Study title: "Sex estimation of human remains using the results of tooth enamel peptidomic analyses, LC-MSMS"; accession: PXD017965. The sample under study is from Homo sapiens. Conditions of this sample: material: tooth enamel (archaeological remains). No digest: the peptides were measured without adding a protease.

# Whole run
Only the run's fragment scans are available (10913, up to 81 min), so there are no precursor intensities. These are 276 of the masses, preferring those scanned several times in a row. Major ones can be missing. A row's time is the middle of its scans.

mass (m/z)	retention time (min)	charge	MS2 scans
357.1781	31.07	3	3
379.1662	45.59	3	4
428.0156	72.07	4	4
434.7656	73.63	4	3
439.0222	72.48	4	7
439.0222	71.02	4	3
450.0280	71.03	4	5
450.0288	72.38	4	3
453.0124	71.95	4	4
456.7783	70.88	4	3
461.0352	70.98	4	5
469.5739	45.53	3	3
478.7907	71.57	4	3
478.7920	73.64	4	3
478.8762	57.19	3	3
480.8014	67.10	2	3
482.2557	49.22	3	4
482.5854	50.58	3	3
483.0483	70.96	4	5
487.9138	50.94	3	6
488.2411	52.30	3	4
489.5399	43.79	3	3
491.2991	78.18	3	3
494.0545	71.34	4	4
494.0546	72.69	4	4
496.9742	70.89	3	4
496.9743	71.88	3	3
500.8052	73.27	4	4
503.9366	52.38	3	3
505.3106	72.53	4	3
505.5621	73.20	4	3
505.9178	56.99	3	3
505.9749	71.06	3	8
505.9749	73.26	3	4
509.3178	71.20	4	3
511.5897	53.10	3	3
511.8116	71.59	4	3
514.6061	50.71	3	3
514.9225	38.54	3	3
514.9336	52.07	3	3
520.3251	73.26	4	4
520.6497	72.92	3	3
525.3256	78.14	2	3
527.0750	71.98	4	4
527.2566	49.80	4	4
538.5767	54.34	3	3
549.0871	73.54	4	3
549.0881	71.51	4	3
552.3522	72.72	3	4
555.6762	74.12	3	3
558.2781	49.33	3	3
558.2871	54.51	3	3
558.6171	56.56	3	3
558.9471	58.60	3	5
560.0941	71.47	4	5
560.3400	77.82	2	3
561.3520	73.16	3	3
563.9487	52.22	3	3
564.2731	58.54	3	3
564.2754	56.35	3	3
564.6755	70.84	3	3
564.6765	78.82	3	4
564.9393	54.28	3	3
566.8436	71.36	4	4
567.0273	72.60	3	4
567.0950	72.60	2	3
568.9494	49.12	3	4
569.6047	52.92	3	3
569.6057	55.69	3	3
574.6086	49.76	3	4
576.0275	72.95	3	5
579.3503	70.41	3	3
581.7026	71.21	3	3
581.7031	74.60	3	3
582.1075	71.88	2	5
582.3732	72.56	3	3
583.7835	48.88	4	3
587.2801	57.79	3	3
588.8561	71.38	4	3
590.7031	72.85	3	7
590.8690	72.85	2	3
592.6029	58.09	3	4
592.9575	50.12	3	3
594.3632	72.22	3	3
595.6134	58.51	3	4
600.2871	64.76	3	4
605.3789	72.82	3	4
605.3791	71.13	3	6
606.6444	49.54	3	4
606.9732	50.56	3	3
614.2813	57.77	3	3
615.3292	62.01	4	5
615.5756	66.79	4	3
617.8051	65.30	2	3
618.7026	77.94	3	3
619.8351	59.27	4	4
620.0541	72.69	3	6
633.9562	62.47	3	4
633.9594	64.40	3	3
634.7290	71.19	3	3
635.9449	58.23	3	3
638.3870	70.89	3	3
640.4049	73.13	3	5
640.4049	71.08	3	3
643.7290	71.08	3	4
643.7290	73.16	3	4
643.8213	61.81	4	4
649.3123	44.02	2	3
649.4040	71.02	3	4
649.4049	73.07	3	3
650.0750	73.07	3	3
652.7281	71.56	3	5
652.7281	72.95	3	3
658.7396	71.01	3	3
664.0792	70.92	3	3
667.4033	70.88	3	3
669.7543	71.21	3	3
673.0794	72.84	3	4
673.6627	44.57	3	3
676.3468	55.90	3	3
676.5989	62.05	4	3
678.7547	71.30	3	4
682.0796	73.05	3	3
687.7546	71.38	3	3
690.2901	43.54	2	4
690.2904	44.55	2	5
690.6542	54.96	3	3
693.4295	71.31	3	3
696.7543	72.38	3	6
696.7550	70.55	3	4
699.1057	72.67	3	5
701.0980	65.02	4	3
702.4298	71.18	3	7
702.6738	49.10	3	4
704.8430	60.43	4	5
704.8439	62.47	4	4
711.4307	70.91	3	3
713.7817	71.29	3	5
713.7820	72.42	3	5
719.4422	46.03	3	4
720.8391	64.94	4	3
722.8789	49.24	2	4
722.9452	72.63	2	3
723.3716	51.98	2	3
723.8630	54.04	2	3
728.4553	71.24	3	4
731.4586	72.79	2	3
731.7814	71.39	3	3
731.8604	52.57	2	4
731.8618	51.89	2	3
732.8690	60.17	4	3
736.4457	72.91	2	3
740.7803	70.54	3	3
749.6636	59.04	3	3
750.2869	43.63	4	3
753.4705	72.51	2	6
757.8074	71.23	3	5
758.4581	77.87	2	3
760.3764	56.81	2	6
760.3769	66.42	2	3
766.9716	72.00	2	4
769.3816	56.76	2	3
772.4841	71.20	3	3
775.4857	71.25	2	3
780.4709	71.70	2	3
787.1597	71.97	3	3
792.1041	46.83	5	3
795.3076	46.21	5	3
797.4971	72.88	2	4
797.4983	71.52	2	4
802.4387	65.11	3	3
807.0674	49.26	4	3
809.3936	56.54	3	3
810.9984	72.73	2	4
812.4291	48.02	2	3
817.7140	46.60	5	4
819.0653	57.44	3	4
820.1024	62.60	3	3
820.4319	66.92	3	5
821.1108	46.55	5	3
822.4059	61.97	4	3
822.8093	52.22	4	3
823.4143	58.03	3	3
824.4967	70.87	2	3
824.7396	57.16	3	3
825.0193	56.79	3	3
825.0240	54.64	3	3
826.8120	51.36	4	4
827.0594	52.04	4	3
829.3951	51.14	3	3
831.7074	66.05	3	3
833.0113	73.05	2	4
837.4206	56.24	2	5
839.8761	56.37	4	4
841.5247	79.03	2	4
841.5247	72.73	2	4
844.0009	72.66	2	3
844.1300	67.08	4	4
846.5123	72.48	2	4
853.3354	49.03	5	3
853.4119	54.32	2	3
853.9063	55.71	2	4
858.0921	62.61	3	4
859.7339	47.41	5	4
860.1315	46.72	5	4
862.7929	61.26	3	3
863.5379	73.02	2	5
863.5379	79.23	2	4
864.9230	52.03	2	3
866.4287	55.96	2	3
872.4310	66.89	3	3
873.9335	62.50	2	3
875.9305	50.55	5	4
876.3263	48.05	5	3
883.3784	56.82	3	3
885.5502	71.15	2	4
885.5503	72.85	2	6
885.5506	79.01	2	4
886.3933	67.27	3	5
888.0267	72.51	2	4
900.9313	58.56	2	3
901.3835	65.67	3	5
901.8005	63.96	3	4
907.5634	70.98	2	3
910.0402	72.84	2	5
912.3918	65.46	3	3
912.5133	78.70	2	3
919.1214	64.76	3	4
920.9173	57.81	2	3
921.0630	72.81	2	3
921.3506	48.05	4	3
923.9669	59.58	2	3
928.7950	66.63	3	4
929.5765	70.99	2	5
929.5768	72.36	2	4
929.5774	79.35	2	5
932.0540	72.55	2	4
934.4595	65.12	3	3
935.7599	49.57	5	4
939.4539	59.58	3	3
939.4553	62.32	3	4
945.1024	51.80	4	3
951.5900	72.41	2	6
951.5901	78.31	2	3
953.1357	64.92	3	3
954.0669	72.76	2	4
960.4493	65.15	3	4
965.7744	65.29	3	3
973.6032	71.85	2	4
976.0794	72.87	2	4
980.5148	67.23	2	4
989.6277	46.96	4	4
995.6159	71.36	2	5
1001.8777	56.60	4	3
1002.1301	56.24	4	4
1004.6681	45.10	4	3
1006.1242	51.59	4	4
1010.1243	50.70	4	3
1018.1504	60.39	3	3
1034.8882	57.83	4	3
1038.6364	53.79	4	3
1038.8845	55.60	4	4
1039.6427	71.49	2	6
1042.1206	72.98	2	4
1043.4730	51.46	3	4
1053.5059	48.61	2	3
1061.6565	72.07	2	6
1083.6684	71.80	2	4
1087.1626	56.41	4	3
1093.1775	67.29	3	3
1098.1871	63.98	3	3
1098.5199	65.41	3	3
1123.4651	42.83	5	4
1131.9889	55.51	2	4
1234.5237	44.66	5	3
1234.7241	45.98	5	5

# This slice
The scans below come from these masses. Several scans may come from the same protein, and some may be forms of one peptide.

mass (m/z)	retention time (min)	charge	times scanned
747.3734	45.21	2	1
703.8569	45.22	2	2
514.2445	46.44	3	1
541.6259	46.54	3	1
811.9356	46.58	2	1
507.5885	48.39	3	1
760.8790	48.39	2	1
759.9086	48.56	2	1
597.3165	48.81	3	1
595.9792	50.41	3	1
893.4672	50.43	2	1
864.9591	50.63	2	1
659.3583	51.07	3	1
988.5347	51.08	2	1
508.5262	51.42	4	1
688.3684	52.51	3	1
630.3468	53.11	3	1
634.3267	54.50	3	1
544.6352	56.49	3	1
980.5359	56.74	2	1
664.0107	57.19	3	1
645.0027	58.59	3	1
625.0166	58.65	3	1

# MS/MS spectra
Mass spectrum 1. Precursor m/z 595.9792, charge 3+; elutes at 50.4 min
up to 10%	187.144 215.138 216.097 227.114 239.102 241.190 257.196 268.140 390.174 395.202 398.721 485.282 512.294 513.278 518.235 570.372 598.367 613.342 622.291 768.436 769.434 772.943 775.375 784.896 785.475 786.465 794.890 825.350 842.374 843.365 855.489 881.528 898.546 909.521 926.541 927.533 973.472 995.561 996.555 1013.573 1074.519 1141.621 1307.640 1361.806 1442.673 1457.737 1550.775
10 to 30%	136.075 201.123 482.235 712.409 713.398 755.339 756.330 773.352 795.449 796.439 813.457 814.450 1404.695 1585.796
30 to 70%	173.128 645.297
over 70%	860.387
Sequence: SLQRLNTLSQYSRYG (0.99)
Source protein: Ameloblastin (AMBN, Q9NP70)
Peak labels: [(860.387, "y7"), (645.297, "y5"), (173.128, "a2"), (773.352, "y6"), (482.235, "y4"), (813.457, "b7"), (1585.796, "y13"), (756.330, "y6-NH3"), (201.123, "b2"), (136.075, "Imm-Y"), (795.449, "b7-H2O"), (755.339, "y6-H2O"), (712.409, "b6"), (485.282, "b4"), (973.472, "y8"), (216.097, "int. NT"), (843.365, "y7-NH3"), (598.367, "b5"), (898.546, "a8"), (187.144, "int. TL-CO"), (1074.519, "y9"), (996.555, "b9-NH3"), (784.896, "y13-NH3++"), (926.541, "b8"), (1013.573, "b9"), (215.138, "int. TL"), (1457.737, "y12"), (842.374, "y7-H2O"), (395.202, "y3"), (239.102, "y2"), (570.372, "a5"), (1141.621, "b10"), (995.561, "b9-H2O"), (398.721, "b7-NH3++"), (512.294, "int. QRLN"), (909.521, "b8-NH3")]

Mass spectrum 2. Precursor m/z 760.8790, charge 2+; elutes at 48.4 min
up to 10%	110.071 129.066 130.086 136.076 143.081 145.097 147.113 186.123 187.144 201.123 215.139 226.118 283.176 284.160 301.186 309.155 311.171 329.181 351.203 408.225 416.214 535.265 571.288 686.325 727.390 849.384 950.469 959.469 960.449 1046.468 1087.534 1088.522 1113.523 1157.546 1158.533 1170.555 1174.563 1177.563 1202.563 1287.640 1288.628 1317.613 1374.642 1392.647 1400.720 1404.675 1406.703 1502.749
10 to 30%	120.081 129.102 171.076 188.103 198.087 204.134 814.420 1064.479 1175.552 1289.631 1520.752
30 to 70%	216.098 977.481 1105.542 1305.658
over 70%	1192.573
Sequence: NTLSQYSRYGFGK (0.99)
Source protein: Ameloblastin (AMBN, Q9NP70)
Peak labels: [(1192.573, "y10"), (1305.658, "y11"), (977.481, "y8"), (216.098, "b2"), (1105.542, "y9"), (814.420, "y7"), (188.103, "a2"), (1175.552, "y10-NH3"), (129.102, "y1-H2O"), (1520.752, "p"), (120.081, "Imm-F"), (198.087, "b2-H2O"), (1289.631, "a11"), (204.134, "y2"), (1088.522, "y9-NH3"), (311.171, "b3-H2O"), (329.181, "b3"), (1406.703, "y12"), (960.449, "y8-NH3"), (187.144, "int. TL-CO"), (950.469, "b8"), (136.076, "Imm-Y"), (1174.563, "y10-H2O"), (571.288, "y5"), (727.390, "y6"), (1287.640, "y11-H2O"), (408.225, "y4"), (351.203, "y3"), (147.113, "y1"), (130.086, "y1-NH3"), (1317.613, "b11"), (1374.642, "b12"), (1087.534, "y9-H2O"), (186.123, "y2-H2O"), (1170.555, "b10"), (201.123, "int. LS"), (215.139, "int. TL"), (535.265, "int. QYSR"), (1288.628, "y11-NH3"), (1113.523, "b9"), (416.214, "b4"), (301.186, "a3"), (959.469, "y8-H2O")]

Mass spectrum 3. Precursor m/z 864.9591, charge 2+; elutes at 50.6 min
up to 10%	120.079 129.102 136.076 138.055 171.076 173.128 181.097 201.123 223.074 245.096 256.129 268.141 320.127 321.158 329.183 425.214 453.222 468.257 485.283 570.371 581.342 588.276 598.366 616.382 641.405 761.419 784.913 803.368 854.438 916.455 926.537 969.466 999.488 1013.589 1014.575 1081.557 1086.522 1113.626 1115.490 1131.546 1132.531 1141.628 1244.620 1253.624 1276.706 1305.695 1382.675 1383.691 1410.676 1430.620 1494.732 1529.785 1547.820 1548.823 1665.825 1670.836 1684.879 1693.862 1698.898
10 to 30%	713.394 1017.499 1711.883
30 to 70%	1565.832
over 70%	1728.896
Relative to scan 1, the neutral mass is about 57.01 Da lighter. Recurring here: that scan's b2, b4, b5, b8, b9 and b10. Shifted by that mass: scan 1's y4 to 425.214 (y3 here), y5 to 588.276 (y4 here), y7 to 803.368 (y6 here), y8 to 916.455 (y7 here), y9 to 1017.499 (y8 here).
Sequence: SLQRLNTLSQYSRY (0.99)
Source protein: Ameloblastin (AMBN, Q9NP70)
Peak labels: [(1728.896, "p"), (1017.499, "y8"), (1383.691, "y11-NH3"), (1548.823, "b13 M+1"), (1244.620, "y10"), (485.283, "b4"), (1547.820, "b13"), (803.368, "y6"), (173.128, "a2"), (136.076, "Imm-Y"), (1141.628, "b10"), (916.455, "y7"), (1131.546, "y9"), (598.366, "b5"), (926.537, "b8"), (201.123, "b2"), (321.158, "y2-NH3"), (468.257, "b4-NH3"), (425.214, "y3"), (588.276, "y4"), (570.371, "a5"), (329.183, "b3"), (581.342, "b5-NH3"), (1013.589, "b9"), (999.488, "y8-H2O")]

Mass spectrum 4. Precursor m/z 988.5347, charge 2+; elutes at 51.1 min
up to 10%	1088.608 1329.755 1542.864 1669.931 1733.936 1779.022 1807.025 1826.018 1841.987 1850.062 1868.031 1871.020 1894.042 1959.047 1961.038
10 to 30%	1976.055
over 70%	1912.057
Sequence: LETM(ox)RQLGSLQRLNTLS (0.90)
Source protein: Ameloblastin (AMBN, Q9NP70)
Peak labels: [(1976.055, "p"), (1669.931, "y15-CH4SO"), (1088.608, "y10"), (1871.020, "b16"), (1329.755, "y12"), (1807.025, "b16-CH4SO"), (1733.936, "y15")]

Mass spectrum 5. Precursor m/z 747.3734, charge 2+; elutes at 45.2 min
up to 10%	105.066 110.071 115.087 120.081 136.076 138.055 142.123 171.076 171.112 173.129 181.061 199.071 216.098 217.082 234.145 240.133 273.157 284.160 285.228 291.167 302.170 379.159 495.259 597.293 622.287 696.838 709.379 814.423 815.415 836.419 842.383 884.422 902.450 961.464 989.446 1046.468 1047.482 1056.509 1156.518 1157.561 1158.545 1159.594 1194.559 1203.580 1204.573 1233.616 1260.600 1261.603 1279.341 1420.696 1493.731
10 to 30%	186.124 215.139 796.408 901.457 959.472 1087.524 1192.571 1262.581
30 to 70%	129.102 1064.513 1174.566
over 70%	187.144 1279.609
Sequence: TLSQYSRYGFGKS (0.99)
Source protein: Ameloblastin (AMBN, Q9NP70)
Peak labels: [(187.144, "a2"), (1279.609, "y11"), (1174.566, "y10-H2O"), (1064.513, "y9"), (215.139, "b2"), (186.124, "int. GK"), (901.457, "y8"), (1192.571, "y10"), (1262.581, "y11-NH3"), (796.408, "y7-H2O"), (1047.482, "y9-NH3"), (216.098, "int. SQ"), (120.081, "Imm-F"), (136.076, "Imm-Y"), (1493.731, "p"), (1261.603, "y11-H2O"), (234.145, "y2"), (1260.600, "b11"), (1056.509, "b9"), (836.419, "b7"), (1204.573, "b10 M+1"), (1203.580, "b10"), (291.167, "y3"), (302.170, "b3"), (284.160, "b3-H2O"), (495.259, "y5"), (814.423, "y7"), (273.157, "y3-H2O"), (884.422, "y8-NH3"), (622.287, "b11-NH3++"), (696.838, "y12++"), (379.159, "int. SQY")]

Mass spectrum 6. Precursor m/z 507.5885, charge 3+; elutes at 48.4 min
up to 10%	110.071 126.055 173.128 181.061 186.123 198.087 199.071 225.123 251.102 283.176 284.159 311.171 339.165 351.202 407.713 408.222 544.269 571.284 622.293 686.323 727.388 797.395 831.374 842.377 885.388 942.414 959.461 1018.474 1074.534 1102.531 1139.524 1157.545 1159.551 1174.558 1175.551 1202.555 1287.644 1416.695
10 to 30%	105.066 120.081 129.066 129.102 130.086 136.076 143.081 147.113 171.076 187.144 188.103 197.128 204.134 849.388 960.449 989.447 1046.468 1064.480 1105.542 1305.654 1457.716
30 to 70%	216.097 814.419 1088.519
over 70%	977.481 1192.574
Same neutral mass as scan 2, at another charge and at about the same time. Recurring here: that scan's y4, y5, y6, y7, y8, y9, y10 and y11.
Sequence: NTLSQYSRYGFGK (0.99)
Source protein: Ameloblastin (AMBN, Q9NP70)
Peak labels: [(977.481, "y8"), (1192.574, "y10"), (814.419, "y7"), (1088.519, "y9-NH3"), (216.097, "b2"), (129.102, "y1-H2O"), (1105.542, "y9"), (188.103, "a2"), (120.081, "Imm-F"), (204.134, "y2"), (1305.654, "y11"), (960.449, "y8-NH3"), (130.086, "y1-NH3"), (136.076, "Imm-Y"), (147.113, "y1"), (198.087, "b2-H2O"), (571.284, "y5"), (1175.551, "y10-NH3"), (1174.558, "y10-H2O"), (408.222, "y4"), (186.123, "y2-H2O"), (797.395, "y7-NH3"), (311.171, "b3-H2O"), (544.269, "b5"), (251.102, "int. YS"), (351.202, "y3"), (199.071, "b2-NH3"), (727.388, "y6"), (407.713, "y7++"), (1287.644, "y11-H2O")]

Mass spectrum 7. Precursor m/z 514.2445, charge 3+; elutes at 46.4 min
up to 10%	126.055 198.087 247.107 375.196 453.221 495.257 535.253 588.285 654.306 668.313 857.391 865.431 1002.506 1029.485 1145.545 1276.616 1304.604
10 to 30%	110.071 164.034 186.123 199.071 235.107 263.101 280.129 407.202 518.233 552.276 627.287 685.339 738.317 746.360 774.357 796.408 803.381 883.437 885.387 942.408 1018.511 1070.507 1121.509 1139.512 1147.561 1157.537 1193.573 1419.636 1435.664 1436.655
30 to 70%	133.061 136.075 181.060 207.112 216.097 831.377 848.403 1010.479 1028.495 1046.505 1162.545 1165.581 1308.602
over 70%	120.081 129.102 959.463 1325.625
Sequence: SQYSRYGFGKSFN (0.99)
Source protein: Ameloblastin (AMBN, Q9NP70)
Peak labels: [(120.081, "Imm-F"), (1325.625, "y11"), (216.097, "b2"), (136.075, "Imm-Y"), (133.061, "y1"), (1308.602, "y11-NH3"), (280.129, "y2"), (1157.537, "b10-NH3"), (552.276, "y5"), (407.202, "int. YSR"), (1436.655, "y12-NH3"), (263.101, "y2-NH3"), (199.071, "b2-NH3"), (1435.664, "y12-H2O"), (1145.545, "y10-NH3"), (535.253, "y5-NH3"), (198.087, "b2-H2O"), (495.257, "y4"), (654.306, "y11-H2O++")]

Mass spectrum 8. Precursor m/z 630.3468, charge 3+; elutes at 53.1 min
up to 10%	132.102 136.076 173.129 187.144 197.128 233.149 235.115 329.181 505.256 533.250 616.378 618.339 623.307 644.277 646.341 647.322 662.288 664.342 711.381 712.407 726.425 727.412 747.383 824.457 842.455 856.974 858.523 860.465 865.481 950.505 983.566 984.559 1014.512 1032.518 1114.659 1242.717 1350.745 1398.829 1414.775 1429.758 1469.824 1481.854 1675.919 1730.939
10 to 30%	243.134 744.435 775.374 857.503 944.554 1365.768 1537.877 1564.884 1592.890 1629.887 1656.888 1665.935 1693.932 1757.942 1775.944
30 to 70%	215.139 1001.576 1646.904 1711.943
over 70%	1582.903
Against scan 4, the neutral mass is about 87.04 Da lighter. Shifted by that mass: scan 4's y10 to 1001.576 (y9 here), y12 to 1242.717 (y11 here), y15 to 1646.904 (y14 here).
Sequence: LETM(ox)RQLGSLQRLNTL (0.99)
Source protein: Ameloblastin (AMBN, Q9NP70)
Peak labels: [(1582.903, "y14-CH4SO"), (1001.576, "y9"), (1711.943, "y15-CH4SO"), (215.139, "a2"), (1646.904, "y14"), (1775.944, "y15"), (744.435, "y6"), (1693.932, "b15-CH4SO"), (243.134, "b2"), (1592.890, "b14-CH4SO"), (944.554, "y8"), (1629.887, "y14-NH3"), (1757.942, "b15"), (1365.768, "b12-CH4SO"), (775.374, "b6"), (1656.888, "b14"), (1481.854, "y13-CH4SO"), (727.412, "y6-NH3"), (1114.659, "y10"), (616.378, "y5"), (824.457, "b7-CH4SO"), (233.149, "y2"), (1429.758, "b12"), (1398.829, "y12"), (533.250, "int. TM(ox)RQ"), (1014.512, "b9-H2O"), (1032.518, "b9"), (132.102, "y1"), (726.425, "y6-H2O"), (1242.717, "y11"), (711.381, "b6-CH4SO"), (647.322, "b5"), (983.566, "y9-H2O"), (747.383, "a6"), (329.181, "y3-H2O")]

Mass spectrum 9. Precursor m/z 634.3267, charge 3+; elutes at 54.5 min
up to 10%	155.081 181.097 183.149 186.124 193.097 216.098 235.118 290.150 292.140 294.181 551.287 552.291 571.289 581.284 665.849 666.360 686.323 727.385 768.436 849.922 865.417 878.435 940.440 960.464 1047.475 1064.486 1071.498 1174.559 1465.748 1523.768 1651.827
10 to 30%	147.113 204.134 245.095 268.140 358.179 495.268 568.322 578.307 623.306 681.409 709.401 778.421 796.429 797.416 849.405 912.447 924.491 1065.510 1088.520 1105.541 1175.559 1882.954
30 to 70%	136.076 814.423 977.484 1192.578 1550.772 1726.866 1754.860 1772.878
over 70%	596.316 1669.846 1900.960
Against scan 6, this peptide measures about 380.21 Da heavier. The peaks in common include scan 6's y1, y2, y5, y6, y7, y8, y9 and y10. Shifted by that mass: scan 6's b2 to 596.316 (b5 here), b5 to 924.491 (b8 here).
Sequence: (pyro)-QRLNTLSQYSRYGFGK (0.99)
Source protein: Ameloblastin (AMBN, Q9NP70)
Peak labels: [(1900.960, "p"), (596.316, "b5"), (977.484, "y8"), (1192.578, "y10"), (1754.860, "b15"), (814.423, "y7"), (136.076, "Imm-Y"), (1726.866, "a15"), (1550.772, "b13"), (709.401, "b6"), (568.322, "a5"), (924.491, "b8"), (1088.520, "y9-NH3"), (1105.541, "y9"), (495.268, "b4"), (204.134, "y2"), (796.429, "b7"), (578.307, "b5-H2O"), (778.421, "b7-H2O"), (1175.559, "y10-NH3"), (681.409, "a6"), (147.113, "y1"), (268.140, "b2"), (960.464, "y8-NH3"), (727.385, "y6"), (186.124, "y2-H2O"), (768.436, "a7"), (216.098, "int. NT"), (665.849, "b11++"), (571.289, "y5"), (290.150, "b5-NH3++"), (1174.559, "y10-H2O")]

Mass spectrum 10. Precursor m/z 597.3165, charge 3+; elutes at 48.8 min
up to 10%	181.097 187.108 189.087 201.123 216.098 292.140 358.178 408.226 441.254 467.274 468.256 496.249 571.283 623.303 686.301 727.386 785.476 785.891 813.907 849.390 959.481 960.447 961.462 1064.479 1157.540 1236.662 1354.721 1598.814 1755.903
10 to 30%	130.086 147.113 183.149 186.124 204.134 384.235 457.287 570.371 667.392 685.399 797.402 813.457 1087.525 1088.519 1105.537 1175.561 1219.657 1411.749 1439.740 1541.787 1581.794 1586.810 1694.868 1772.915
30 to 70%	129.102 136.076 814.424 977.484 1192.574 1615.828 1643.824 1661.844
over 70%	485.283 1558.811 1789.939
Compared with scan 6, the neutral mass is about 269.18 Da heavier. Recurring here: scan 6's y2, y4, y5, y6, y7, y8, y9 and y10. Shifted by that mass: that scan's b2 to 485.283 (b4 here), b5 to 813.457 (b7 here).
Sequence: RLNTLSQYSRYGFGK (0.99)
Source protein: Ameloblastin (AMBN, Q9NP70)
Peak labels: [(1558.811, "a13"), (1789.939, "p"), (485.283, "b4"), (977.484, "y8"), (1643.824, "b14"), (129.102, "y1-H2O"), (814.424, "y7"), (1615.828, "y14-H2O"), (136.076, "Imm-Y"), (1192.574, "y10"), (1439.740, "b12"), (1586.810, "b13"), (685.399, "b6"), (130.086, "y1-NH3"), (204.134, "y2"), (457.287, "a4"), (813.457, "b7"), (1105.537, "y9"), (1219.657, "b10"), (147.113, "y1"), (384.235, "b3"), (1411.749, "a12"), (667.392, "b6-H2O"), (186.124, "y2-H2O"), (1088.519, "y9-NH3"), (1087.525, "y9-H2O"), (467.274, "b4-H2O"), (727.386, "y6"), (408.226, "y4"), (813.907, "b14-NH3++"), (201.123, "int. LS"), (571.283, "y5"), (187.108, "y2-NH3"), (468.256, "b4-NH3"), (216.098, "int. NT")]

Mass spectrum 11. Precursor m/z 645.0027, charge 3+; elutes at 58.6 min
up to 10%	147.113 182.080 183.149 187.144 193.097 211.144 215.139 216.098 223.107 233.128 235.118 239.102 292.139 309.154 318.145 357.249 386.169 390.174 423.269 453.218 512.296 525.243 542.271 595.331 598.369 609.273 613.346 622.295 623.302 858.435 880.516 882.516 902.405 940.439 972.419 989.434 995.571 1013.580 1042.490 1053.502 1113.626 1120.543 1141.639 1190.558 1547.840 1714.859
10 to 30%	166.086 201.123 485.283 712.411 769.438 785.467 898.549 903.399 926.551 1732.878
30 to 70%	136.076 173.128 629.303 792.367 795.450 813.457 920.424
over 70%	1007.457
Against scan 1, the neutral mass is about 147.07 Da heavier. The peaks in common include that scan's b2, b4, b5, b6, b7, b8, b9 and b10. Shifted by that mass: scan 1's y2 to 386.169 (y3 here), y3 to 542.271 (y4 here), y4 to 629.303 (y5 here), y5 to 792.367 (y6 here), y6 to 920.424 (y7 here).
Sequence: SLQRLNTLSQYSRYGF (0.99)
Source protein: Ameloblastin (AMBN, Q9NP70)
Peak labels: [(1007.457, "y8"), (792.367, "y6"), (813.457, "b7"), (629.303, "y5"), (136.076, "Imm-Y"), (795.450, "b7-H2O"), (173.128, "a2"), (920.424, "y7"), (785.467, "a7"), (903.399, "y7-NH3"), (1732.878, "y14"), (712.411, "b6"), (166.086, "y1"), (898.549, "a8"), (926.551, "b8"), (201.123, "b2"), (485.283, "b4"), (216.098, "int. NT"), (1013.580, "b9"), (1547.840, "b13"), (989.434, "y8-H2O"), (902.405, "y7-H2O"), (1120.543, "y9"), (542.271, "y4"), (187.144, "int. TL-CO"), (598.369, "b5"), (1714.859, "y14-H2O"), (1141.639, "b10"), (223.107, "y2"), (995.571, "b9-H2O"), (525.243, "y4-NH3"), (215.139, "int. TL"), (858.435, "y14-NH3++"), (386.169, "y3"), (512.296, "int. QRLN")]

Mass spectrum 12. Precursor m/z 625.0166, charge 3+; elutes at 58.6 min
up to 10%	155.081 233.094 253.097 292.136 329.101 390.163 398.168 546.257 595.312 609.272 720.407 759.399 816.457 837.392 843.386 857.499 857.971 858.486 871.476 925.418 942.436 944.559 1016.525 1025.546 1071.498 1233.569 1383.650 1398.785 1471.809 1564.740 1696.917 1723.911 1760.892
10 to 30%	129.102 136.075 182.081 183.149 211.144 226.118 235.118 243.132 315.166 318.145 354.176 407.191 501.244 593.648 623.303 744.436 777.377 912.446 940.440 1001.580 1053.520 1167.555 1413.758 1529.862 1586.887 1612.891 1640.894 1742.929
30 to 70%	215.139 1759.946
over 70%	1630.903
Relative to scan 8, the neutral mass is about 15.99 Da lighter. Recurring here: that scan's b2, y6, y8 and y9. Shifted by that mass: scan 8's b9 to 1016.525, b12 to 1413.758, b14 to 1640.894, y14 to 1630.903, y15 to 1759.946.
Sequence: LETMRQLGSLQRLNTL (0.99)
Source protein: Ameloblastin (AMBN, Q9NP70)
Peak labels: [(1630.903, "y14"), (1759.946, "y15"), (215.139, "a2"), (1742.929, "y15-NH3"), (1612.891, "y14-H2O"), (1001.580, "y9"), (1640.894, "b14"), (744.436, "y6"), (912.446, "b8-NH3"), (243.132, "b2"), (1529.862, "y13"), (1413.758, "b12"), (1723.911, "b15-H2O"), (1016.525, "b9"), (871.476, "b15++"), (233.094, "int. TM"), (944.559, "y8")]

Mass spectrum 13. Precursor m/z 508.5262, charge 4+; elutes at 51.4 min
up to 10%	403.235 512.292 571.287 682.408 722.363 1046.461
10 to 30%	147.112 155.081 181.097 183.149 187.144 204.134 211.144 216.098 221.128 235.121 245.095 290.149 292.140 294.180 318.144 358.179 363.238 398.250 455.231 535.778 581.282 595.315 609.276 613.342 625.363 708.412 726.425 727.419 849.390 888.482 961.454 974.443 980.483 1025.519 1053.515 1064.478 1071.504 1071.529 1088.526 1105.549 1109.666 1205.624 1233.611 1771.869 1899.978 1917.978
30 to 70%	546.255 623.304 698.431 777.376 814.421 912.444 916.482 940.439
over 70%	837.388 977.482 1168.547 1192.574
Against scan 10, this peptide measures about 241.15 Da heavier. Shared peaks include that scan's y1, y2, y5, y7, y8, y9 and y10. Shifted by that mass: that scan's b4 to 726.425 (b6 here).
Sequence: LQRLNTLSQYSRYGFGK (0.99)
Source protein: Ameloblastin (AMBN, Q9NP70)
Peak labels: [(977.482, "y8"), (1192.574, "y10"), (814.421, "y7"), (698.431, "a6"), (726.425, "b6"), (708.412, "b6-H2O"), (204.134, "y2"), (1917.978, "y16"), (1105.549, "y9"), (1899.978, "y16-H2O"), (398.250, "b3"), (147.112, "y1"), (571.287, "y5"), (512.292, "int. QRLN")]

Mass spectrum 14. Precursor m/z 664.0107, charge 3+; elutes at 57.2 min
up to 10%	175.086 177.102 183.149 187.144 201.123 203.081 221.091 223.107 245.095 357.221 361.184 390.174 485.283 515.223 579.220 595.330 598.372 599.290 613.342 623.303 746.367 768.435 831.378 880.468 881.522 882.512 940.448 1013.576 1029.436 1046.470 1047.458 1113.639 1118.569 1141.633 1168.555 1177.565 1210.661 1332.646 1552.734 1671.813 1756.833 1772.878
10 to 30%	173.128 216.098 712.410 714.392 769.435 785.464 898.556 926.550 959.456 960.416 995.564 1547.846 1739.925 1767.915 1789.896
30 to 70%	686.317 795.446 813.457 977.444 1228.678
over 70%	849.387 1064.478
Relative to scan 11, this peptide measures about 57.02 Da heavier. The peaks in common include scan 11's b2, b4, b5, b6, b7, b8, b9 and b10. Shifted by that mass: scan 11's y1 to 223.107 (y2 here), y4 to 599.290 (y5 here), y6 to 849.387 (y7 here), y7 to 977.444 (y8 here), y8 to 1064.478 (y9 here).
Sequence: SLQRLNTLSQYSRYGFG (0.99)
Source protein: Ameloblastin (AMBN, Q9NP70)
Peak labels: [(1064.478, "y9"), (849.387, "y7"), (813.457, "b7"), (795.446, "b7-H2O"), (977.444, "y8"), (173.128, "a2"), (1767.915, "b15"), (1789.896, "y15"), (785.464, "a7"), (960.416, "y8-NH3"), (1739.925, "a15"), (712.410, "b6"), (926.550, "b8"), (995.564, "b9-H2O"), (216.098, "int. NT"), (221.091, "int. YG"), (1013.576, "b9"), (1047.458, "y9-NH3"), (201.123, "b2"), (485.283, "b4"), (223.107, "y2"), (1772.878, "y15-NH3"), (1141.633, "b10"), (599.290, "y5"), (598.372, "b5"), (1177.565, "y10"), (1113.639, "a10"), (831.378, "y7-H2O"), (1046.470, "y9-H2O")]

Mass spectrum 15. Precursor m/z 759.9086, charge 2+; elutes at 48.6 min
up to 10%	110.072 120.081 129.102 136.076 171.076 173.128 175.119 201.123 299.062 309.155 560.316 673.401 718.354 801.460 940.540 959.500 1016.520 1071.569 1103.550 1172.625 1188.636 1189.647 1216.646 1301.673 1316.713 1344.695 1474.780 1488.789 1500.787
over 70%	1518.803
Sequence: SLETMRQLGSLQR (0.99)
Source protein: Ameloblastin (AMBN, Q9NP70)
Peak labels: [(1518.803, "p"), (175.119, "y1"), (173.128, "a2"), (1189.647, "y10"), (1172.625, "y10-NH3"), (201.123, "b2"), (1344.695, "b12"), (801.460, "y7"), (560.316, "y5"), (1103.550, "b10"), (1188.636, "a11"), (1071.569, "y9-NH3"), (673.401, "y6"), (1301.673, "y11-NH3"), (959.500, "b8"), (1216.646, "b11"), (718.354, "b6"), (1016.520, "b9"), (940.540, "y8-NH3")]

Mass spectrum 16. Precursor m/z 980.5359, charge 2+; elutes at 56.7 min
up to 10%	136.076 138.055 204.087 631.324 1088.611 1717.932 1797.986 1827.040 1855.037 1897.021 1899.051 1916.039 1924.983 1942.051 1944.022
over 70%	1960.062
Compared with scan 4, this peptide measures about 16.00 Da lighter. Shared peaks include that scan's y10. Moved by the same mass: that scan's b16 to 1855.037, y15 to 1717.932.
Sequence: LETMRQLGSLQRLNTLS (0.90)
Source protein: Ameloblastin (AMBN, Q9NP70)
Peak labels: [(1960.062, "p"), (1717.932, "y15"), (1855.037, "b16"), (631.324, "b5"), (1088.611, "y10")]

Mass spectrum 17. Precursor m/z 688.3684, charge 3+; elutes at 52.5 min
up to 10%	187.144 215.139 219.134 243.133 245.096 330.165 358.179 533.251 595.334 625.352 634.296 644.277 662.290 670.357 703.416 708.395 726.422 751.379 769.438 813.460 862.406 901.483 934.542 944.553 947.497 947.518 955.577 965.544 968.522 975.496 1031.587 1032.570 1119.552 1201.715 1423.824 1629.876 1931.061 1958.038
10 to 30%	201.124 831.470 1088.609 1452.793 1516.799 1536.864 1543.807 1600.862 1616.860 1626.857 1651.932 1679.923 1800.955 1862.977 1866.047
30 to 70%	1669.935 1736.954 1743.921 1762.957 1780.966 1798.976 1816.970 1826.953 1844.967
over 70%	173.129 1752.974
Sequence: SLETM(ox)RQLGSLQRLNTLS (0.99)
Source protein: Ameloblastin (AMBN, Q9NP70)
Peak labels: [(173.129, "a2"), (1816.970, "a16"), (1798.976, "y16-CH4SO"), (1844.967, "b16"), (1780.966, "b16-CH4SO"), (1826.953, "b16-H2O"), (1743.921, "b15"), (1669.935, "y15-CH4SO"), (1679.923, "b15-CH4SO"), (1862.977, "y16"), (1088.609, "y10"), (201.124, "b2"), (1516.799, "b13"), (831.470, "y7"), (1452.793, "b13-CH4SO"), (1629.876, "b14"), (1031.587, "y9"), (975.496, "b8"), (703.416, "y6"), (944.553, "y8"), (219.134, "y2"), (947.497, "a8"), (813.460, "y7-H2O"), (330.165, "b3"), (1958.038, "b17"), (1119.552, "b10"), (968.522, "b9-CH4SO"), (670.357, "b6-CH4SO"), (862.406, "b7"), (533.251, "int. TM(ox)RQ")]

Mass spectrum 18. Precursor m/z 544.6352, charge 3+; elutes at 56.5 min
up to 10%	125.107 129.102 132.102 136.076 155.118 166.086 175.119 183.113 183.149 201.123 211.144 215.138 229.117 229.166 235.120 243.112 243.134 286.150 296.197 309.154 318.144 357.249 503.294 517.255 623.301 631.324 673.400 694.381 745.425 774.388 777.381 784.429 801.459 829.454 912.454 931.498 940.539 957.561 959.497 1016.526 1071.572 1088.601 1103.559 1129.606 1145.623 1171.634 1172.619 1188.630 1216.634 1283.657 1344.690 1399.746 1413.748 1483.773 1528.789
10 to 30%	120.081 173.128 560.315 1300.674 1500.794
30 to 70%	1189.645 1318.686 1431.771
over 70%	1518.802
Against scan 15, this peptide measures about 113.08 Da heavier. The peaks in common include that scan's y1, y5, y6, y7 and y10. Moved by the same mass: scan 15's b9 to 1129.606 (b10 here), b10 to 1216.634 (b11 here).
Sequence: LSLETMRQLGSLQR (0.99)
Source protein: Ameloblastin (AMBN, Q9NP70)
Peak labels: [(1518.802, "y13"), (1431.771, "y12"), (1318.686, "y11"), (1189.645, "y10"), (1500.794, "y13-H2O"), (173.128, "a2"), (560.315, "y5"), (1300.674, "y11-H2O"), (201.123, "b2"), (175.119, "y1"), (801.459, "y7"), (1088.601, "y9"), (673.400, "y6"), (1171.634, "y10-H2O"), (1172.619, "y10-NH3"), (215.138, "int. LE-CO"), (940.539, "y8-NH3"), (1071.572, "y9-NH3"), (243.134, "int. LE"), (183.113, "b2-H2O"), (286.150, "y2-NH3"), (296.197, "b3-H2O"), (503.294, "y4"), (959.497, "b8"), (957.561, "y8"), (784.429, "y7-NH3"), (1216.634, "b11"), (1129.606, "b10"), (931.498, "a8"), (517.255, "int. TMRQ")]

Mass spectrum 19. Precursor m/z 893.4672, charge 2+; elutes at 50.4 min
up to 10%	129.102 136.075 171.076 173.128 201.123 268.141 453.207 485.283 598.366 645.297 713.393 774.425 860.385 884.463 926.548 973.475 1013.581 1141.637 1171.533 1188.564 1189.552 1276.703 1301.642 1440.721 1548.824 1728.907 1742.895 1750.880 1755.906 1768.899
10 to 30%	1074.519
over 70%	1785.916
Same neutral mass as scan 1, at another charge and at about the same time. The peaks in common include that scan's b5, b8, b9, b10, y5, y7, y8 and y9.
Sequence: SLQRLNTLSQYSRYG (0.99)
Source protein: Ameloblastin (AMBN, Q9NP70)
Peak labels: [(1785.916, "p"), (1074.519, "y9"), (1301.642, "y11"), (860.385, "y7"), (136.075, "Imm-Y"), (485.283, "b4"), (173.128, "a2"), (1440.721, "y12-NH3"), (1188.564, "y10"), (1141.637, "b10"), (973.475, "y8"), (926.548, "b8"), (1171.533, "y10-NH3"), (645.297, "y5"), (884.463, "p-H2O++"), (774.425, "b13++"), (1013.581, "b9"), (201.123, "b2"), (598.366, "b5")]

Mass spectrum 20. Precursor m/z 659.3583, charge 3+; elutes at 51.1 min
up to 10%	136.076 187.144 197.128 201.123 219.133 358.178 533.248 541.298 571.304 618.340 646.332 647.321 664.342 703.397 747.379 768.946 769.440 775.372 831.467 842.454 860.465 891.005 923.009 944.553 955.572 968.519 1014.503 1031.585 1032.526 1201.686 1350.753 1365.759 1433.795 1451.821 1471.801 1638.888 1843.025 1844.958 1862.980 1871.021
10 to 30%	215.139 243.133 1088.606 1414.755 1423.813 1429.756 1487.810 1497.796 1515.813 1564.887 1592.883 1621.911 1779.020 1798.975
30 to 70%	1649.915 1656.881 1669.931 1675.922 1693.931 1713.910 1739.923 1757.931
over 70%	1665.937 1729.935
Against scan 16, the neutral mass is about 16.00 Da heavier. Recurring here: that scan's y10. Shifted by that mass: that scan's b5 to 647.321, b16 to 1871.021.
Sequence: LETM(ox)RQLGSLQRLNTLS (0.99)
Source protein: Ameloblastin (AMBN, Q9NP70)
Peak labels: [(1729.935, "a15"), (1739.923, "b15-H2O"), (1757.931, "b15"), (1669.931, "y15-CH4SO"), (1656.881, "b14"), (1693.931, "b15-CH4SO"), (1592.883, "b14-CH4SO"), (215.139, "a2"), (1798.975, "y16-CH4SO"), (1088.606, "y10"), (243.133, "b2"), (1429.756, "b12"), (1365.759, "b12-CH4SO"), (775.372, "b6"), (831.467, "y7"), (1843.025, "a16"), (1862.980, "y16"), (1014.503, "b9-H2O"), (1871.021, "b16"), (1031.585, "y9"), (944.553, "y8"), (219.133, "y2"), (1844.958, "y16-H2O"), (747.379, "a6"), (647.321, "b5"), (968.519, "b9-CH4SO"), (1638.888, "b14-H2O"), (533.248, "int. TM(ox)RQ"), (201.123, "y2-H2O"), (1201.686, "y11")]

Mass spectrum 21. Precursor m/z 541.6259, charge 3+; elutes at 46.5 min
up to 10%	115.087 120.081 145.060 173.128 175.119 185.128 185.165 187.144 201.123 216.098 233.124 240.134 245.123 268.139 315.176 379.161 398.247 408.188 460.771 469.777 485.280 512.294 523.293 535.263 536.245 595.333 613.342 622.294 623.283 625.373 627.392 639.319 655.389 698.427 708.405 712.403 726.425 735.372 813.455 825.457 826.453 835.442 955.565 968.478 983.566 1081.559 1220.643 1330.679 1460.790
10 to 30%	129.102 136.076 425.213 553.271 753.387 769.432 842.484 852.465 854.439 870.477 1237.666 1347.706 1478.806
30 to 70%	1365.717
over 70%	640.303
Sequence: GSLQRLNTLSQYSR (0.99)
Source protein: Ameloblastin (AMBN, Q9NP70)
Peak labels: [(640.303, "y5"), (1365.717, "y11"), (1478.806, "y12"), (852.465, "b8-H2O"), (870.477, "b8"), (753.387, "y6"), (553.271, "y4"), (425.213, "y3"), (842.484, "a8"), (769.432, "b7"), (136.076, "Imm-Y"), (1347.706, "y11-H2O"), (1237.666, "y10"), (854.439, "y7"), (175.119, "y1"), (216.098, "int. NT"), (173.128, "int. SL-CO"), (968.478, "y8"), (536.245, "y4-NH3"), (1460.790, "y12-H2O"), (655.389, "b6"), (240.134, "b3-H2O"), (623.283, "y5-NH3"), (622.294, "y5-H2O"), (408.188, "y3-NH3"), (145.060, "b2"), (1220.643, "y10-NH3"), (245.123, "y2-NH3"), (955.565, "a9"), (1081.559, "y9"), (512.294, "int. QRLN"), (201.123, "int. SL"), (983.566, "b9"), (379.161, "int. SQY"), (627.392, "a6"), (535.263, "y4-H2O"), (735.372, "y6-H2O"), (398.247, "int. LQR"), (485.280, "int. SLQR")]

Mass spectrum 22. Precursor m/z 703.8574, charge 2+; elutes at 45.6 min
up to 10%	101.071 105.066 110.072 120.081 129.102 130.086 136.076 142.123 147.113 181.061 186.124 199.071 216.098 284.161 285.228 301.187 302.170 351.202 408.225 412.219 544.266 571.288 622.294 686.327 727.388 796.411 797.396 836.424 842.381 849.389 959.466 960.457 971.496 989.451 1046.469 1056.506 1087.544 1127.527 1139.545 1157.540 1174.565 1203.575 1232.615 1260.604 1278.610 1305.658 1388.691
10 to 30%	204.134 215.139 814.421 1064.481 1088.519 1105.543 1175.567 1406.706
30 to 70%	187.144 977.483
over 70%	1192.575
Relative to scan 5, the neutral mass is about 87.03 Da lighter. The peaks in common include that scan's b2, b3, b7, b9, b10 and b11. Shifted by that mass: that scan's y2 to 147.113 (y1 here), y3 to 204.134 (y2 here), y5 to 408.225 (y4 here), y7 to 727.388 (y6 here), y8 to 814.421 (y7 here).
Sequence: TLSQYSRYGFGK (0.99)
Source protein: Ameloblastin (AMBN, Q9NP70)
Peak labels: [(1192.575, "y10"), (187.144, "a2"), (977.483, "y8"), (814.421, "y7"), (215.139, "b2"), (1105.543, "y9"), (1088.519, "y9-NH3"), (204.134, "y2"), (1406.706, "p"), (129.102, "y1-H2O"), (216.098, "int. SQ"), (101.071, "Imm-Q"), (1174.565, "y10-H2O"), (960.457, "y8-NH3"), (1305.658, "y11"), (1056.506, "b9"), (1203.575, "b10"), (147.113, "y1"), (1260.604, "b11"), (571.288, "y5"), (408.225, "y4"), (130.086, "y1-NH3"), (120.081, "Imm-F"), (836.424, "b7"), (727.388, "y6"), (351.202, "y3"), (186.124, "y2-H2O"), (959.466, "y8-H2O"), (797.396, "y7-NH3"), (136.076, "Imm-Y"), (302.170, "b3"), (622.294, "b11-NH3++"), (284.161, "b3-H2O"), (412.219, "b4-H2O"), (796.411, "y7-H2O"), (544.266, "y9-H2O++")]

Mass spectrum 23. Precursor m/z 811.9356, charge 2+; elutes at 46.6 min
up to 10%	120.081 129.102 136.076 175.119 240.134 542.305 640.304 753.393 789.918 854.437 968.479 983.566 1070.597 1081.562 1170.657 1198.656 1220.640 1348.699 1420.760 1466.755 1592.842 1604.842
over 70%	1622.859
Same neutral mass as scan 21, in a different charge state and at about the same time. Recurring here: that scan's b9, y1, y5, y6, y7, y8 and y9.
Sequence: GSLQRLNTLSQYSR (0.99)
Source protein: Ameloblastin (AMBN, Q9NP70)
Peak labels: [(1622.859, "p"), (1081.562, "y9"), (968.479, "y8"), (1220.640, "y10-NH3"), (175.119, "y1"), (1198.656, "b11"), (136.076, "Imm-Y"), (640.304, "y5"), (983.566, "b9"), (1070.597, "b10"), (753.393, "y6"), (1348.699, "y11-NH3"), (854.437, "y7"), (240.134, "b3-H2O"), (542.305, "b5"), (1170.657, "a11")]

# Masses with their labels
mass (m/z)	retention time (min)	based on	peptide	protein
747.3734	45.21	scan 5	TLSQYSRYGFGKS	AMBN
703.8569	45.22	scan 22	TLSQYSRYGFGK	AMBN
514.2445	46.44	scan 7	SQYSRYGFGKSFN	AMBN
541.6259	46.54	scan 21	GSLQRLNTLSQYSR	AMBN
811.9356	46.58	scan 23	GSLQRLNTLSQYSR	AMBN
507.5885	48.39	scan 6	NTLSQYSRYGFGK	AMBN
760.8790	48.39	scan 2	NTLSQYSRYGFGK	AMBN
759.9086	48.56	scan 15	SLETMRQLGSLQR	AMBN
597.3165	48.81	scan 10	RLNTLSQYSRYGFGK	AMBN
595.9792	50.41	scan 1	SLQRLNTLSQYSRYG	AMBN
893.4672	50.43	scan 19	SLQRLNTLSQYSRYG	AMBN
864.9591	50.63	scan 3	SLQRLNTLSQYSRY	AMBN
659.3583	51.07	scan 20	LETM(ox)RQLGSLQRLNTLS	AMBN
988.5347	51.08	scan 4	LETM(ox)RQLGSLQRLNTLS	AMBN
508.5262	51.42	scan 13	LQRLNTLSQYSRYGFGK	AMBN
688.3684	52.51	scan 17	SLETM(ox)RQLGSLQRLNTLS	AMBN
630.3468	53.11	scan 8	LETM(ox)RQLGSLQRLNTL	AMBN
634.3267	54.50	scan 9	(pyro)-QRLNTLSQYSRYGFGK	AMBN
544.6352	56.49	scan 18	LSLETMRQLGSLQR	AMBN
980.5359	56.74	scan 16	LETMRQLGSLQRLNTLS	AMBN
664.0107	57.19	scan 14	SLQRLNTLSQYSRYGFG	AMBN
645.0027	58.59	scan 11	SLQRLNTLSQYSRYGF	AMBN
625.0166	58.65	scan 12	LETMRQLGSLQRLNTL	AMBN

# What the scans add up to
- Scans 1, 2, 3, 4, 5, 6, 7, 8, 9, 10, 11, 12, 13, 14, 15, 16, 17, 18, 19, 20, 21, 22 and 23: 17 peptides of Ameloblastin (AMBN, Q9NP70). These scans cover residues 42-72 of its 447 residues.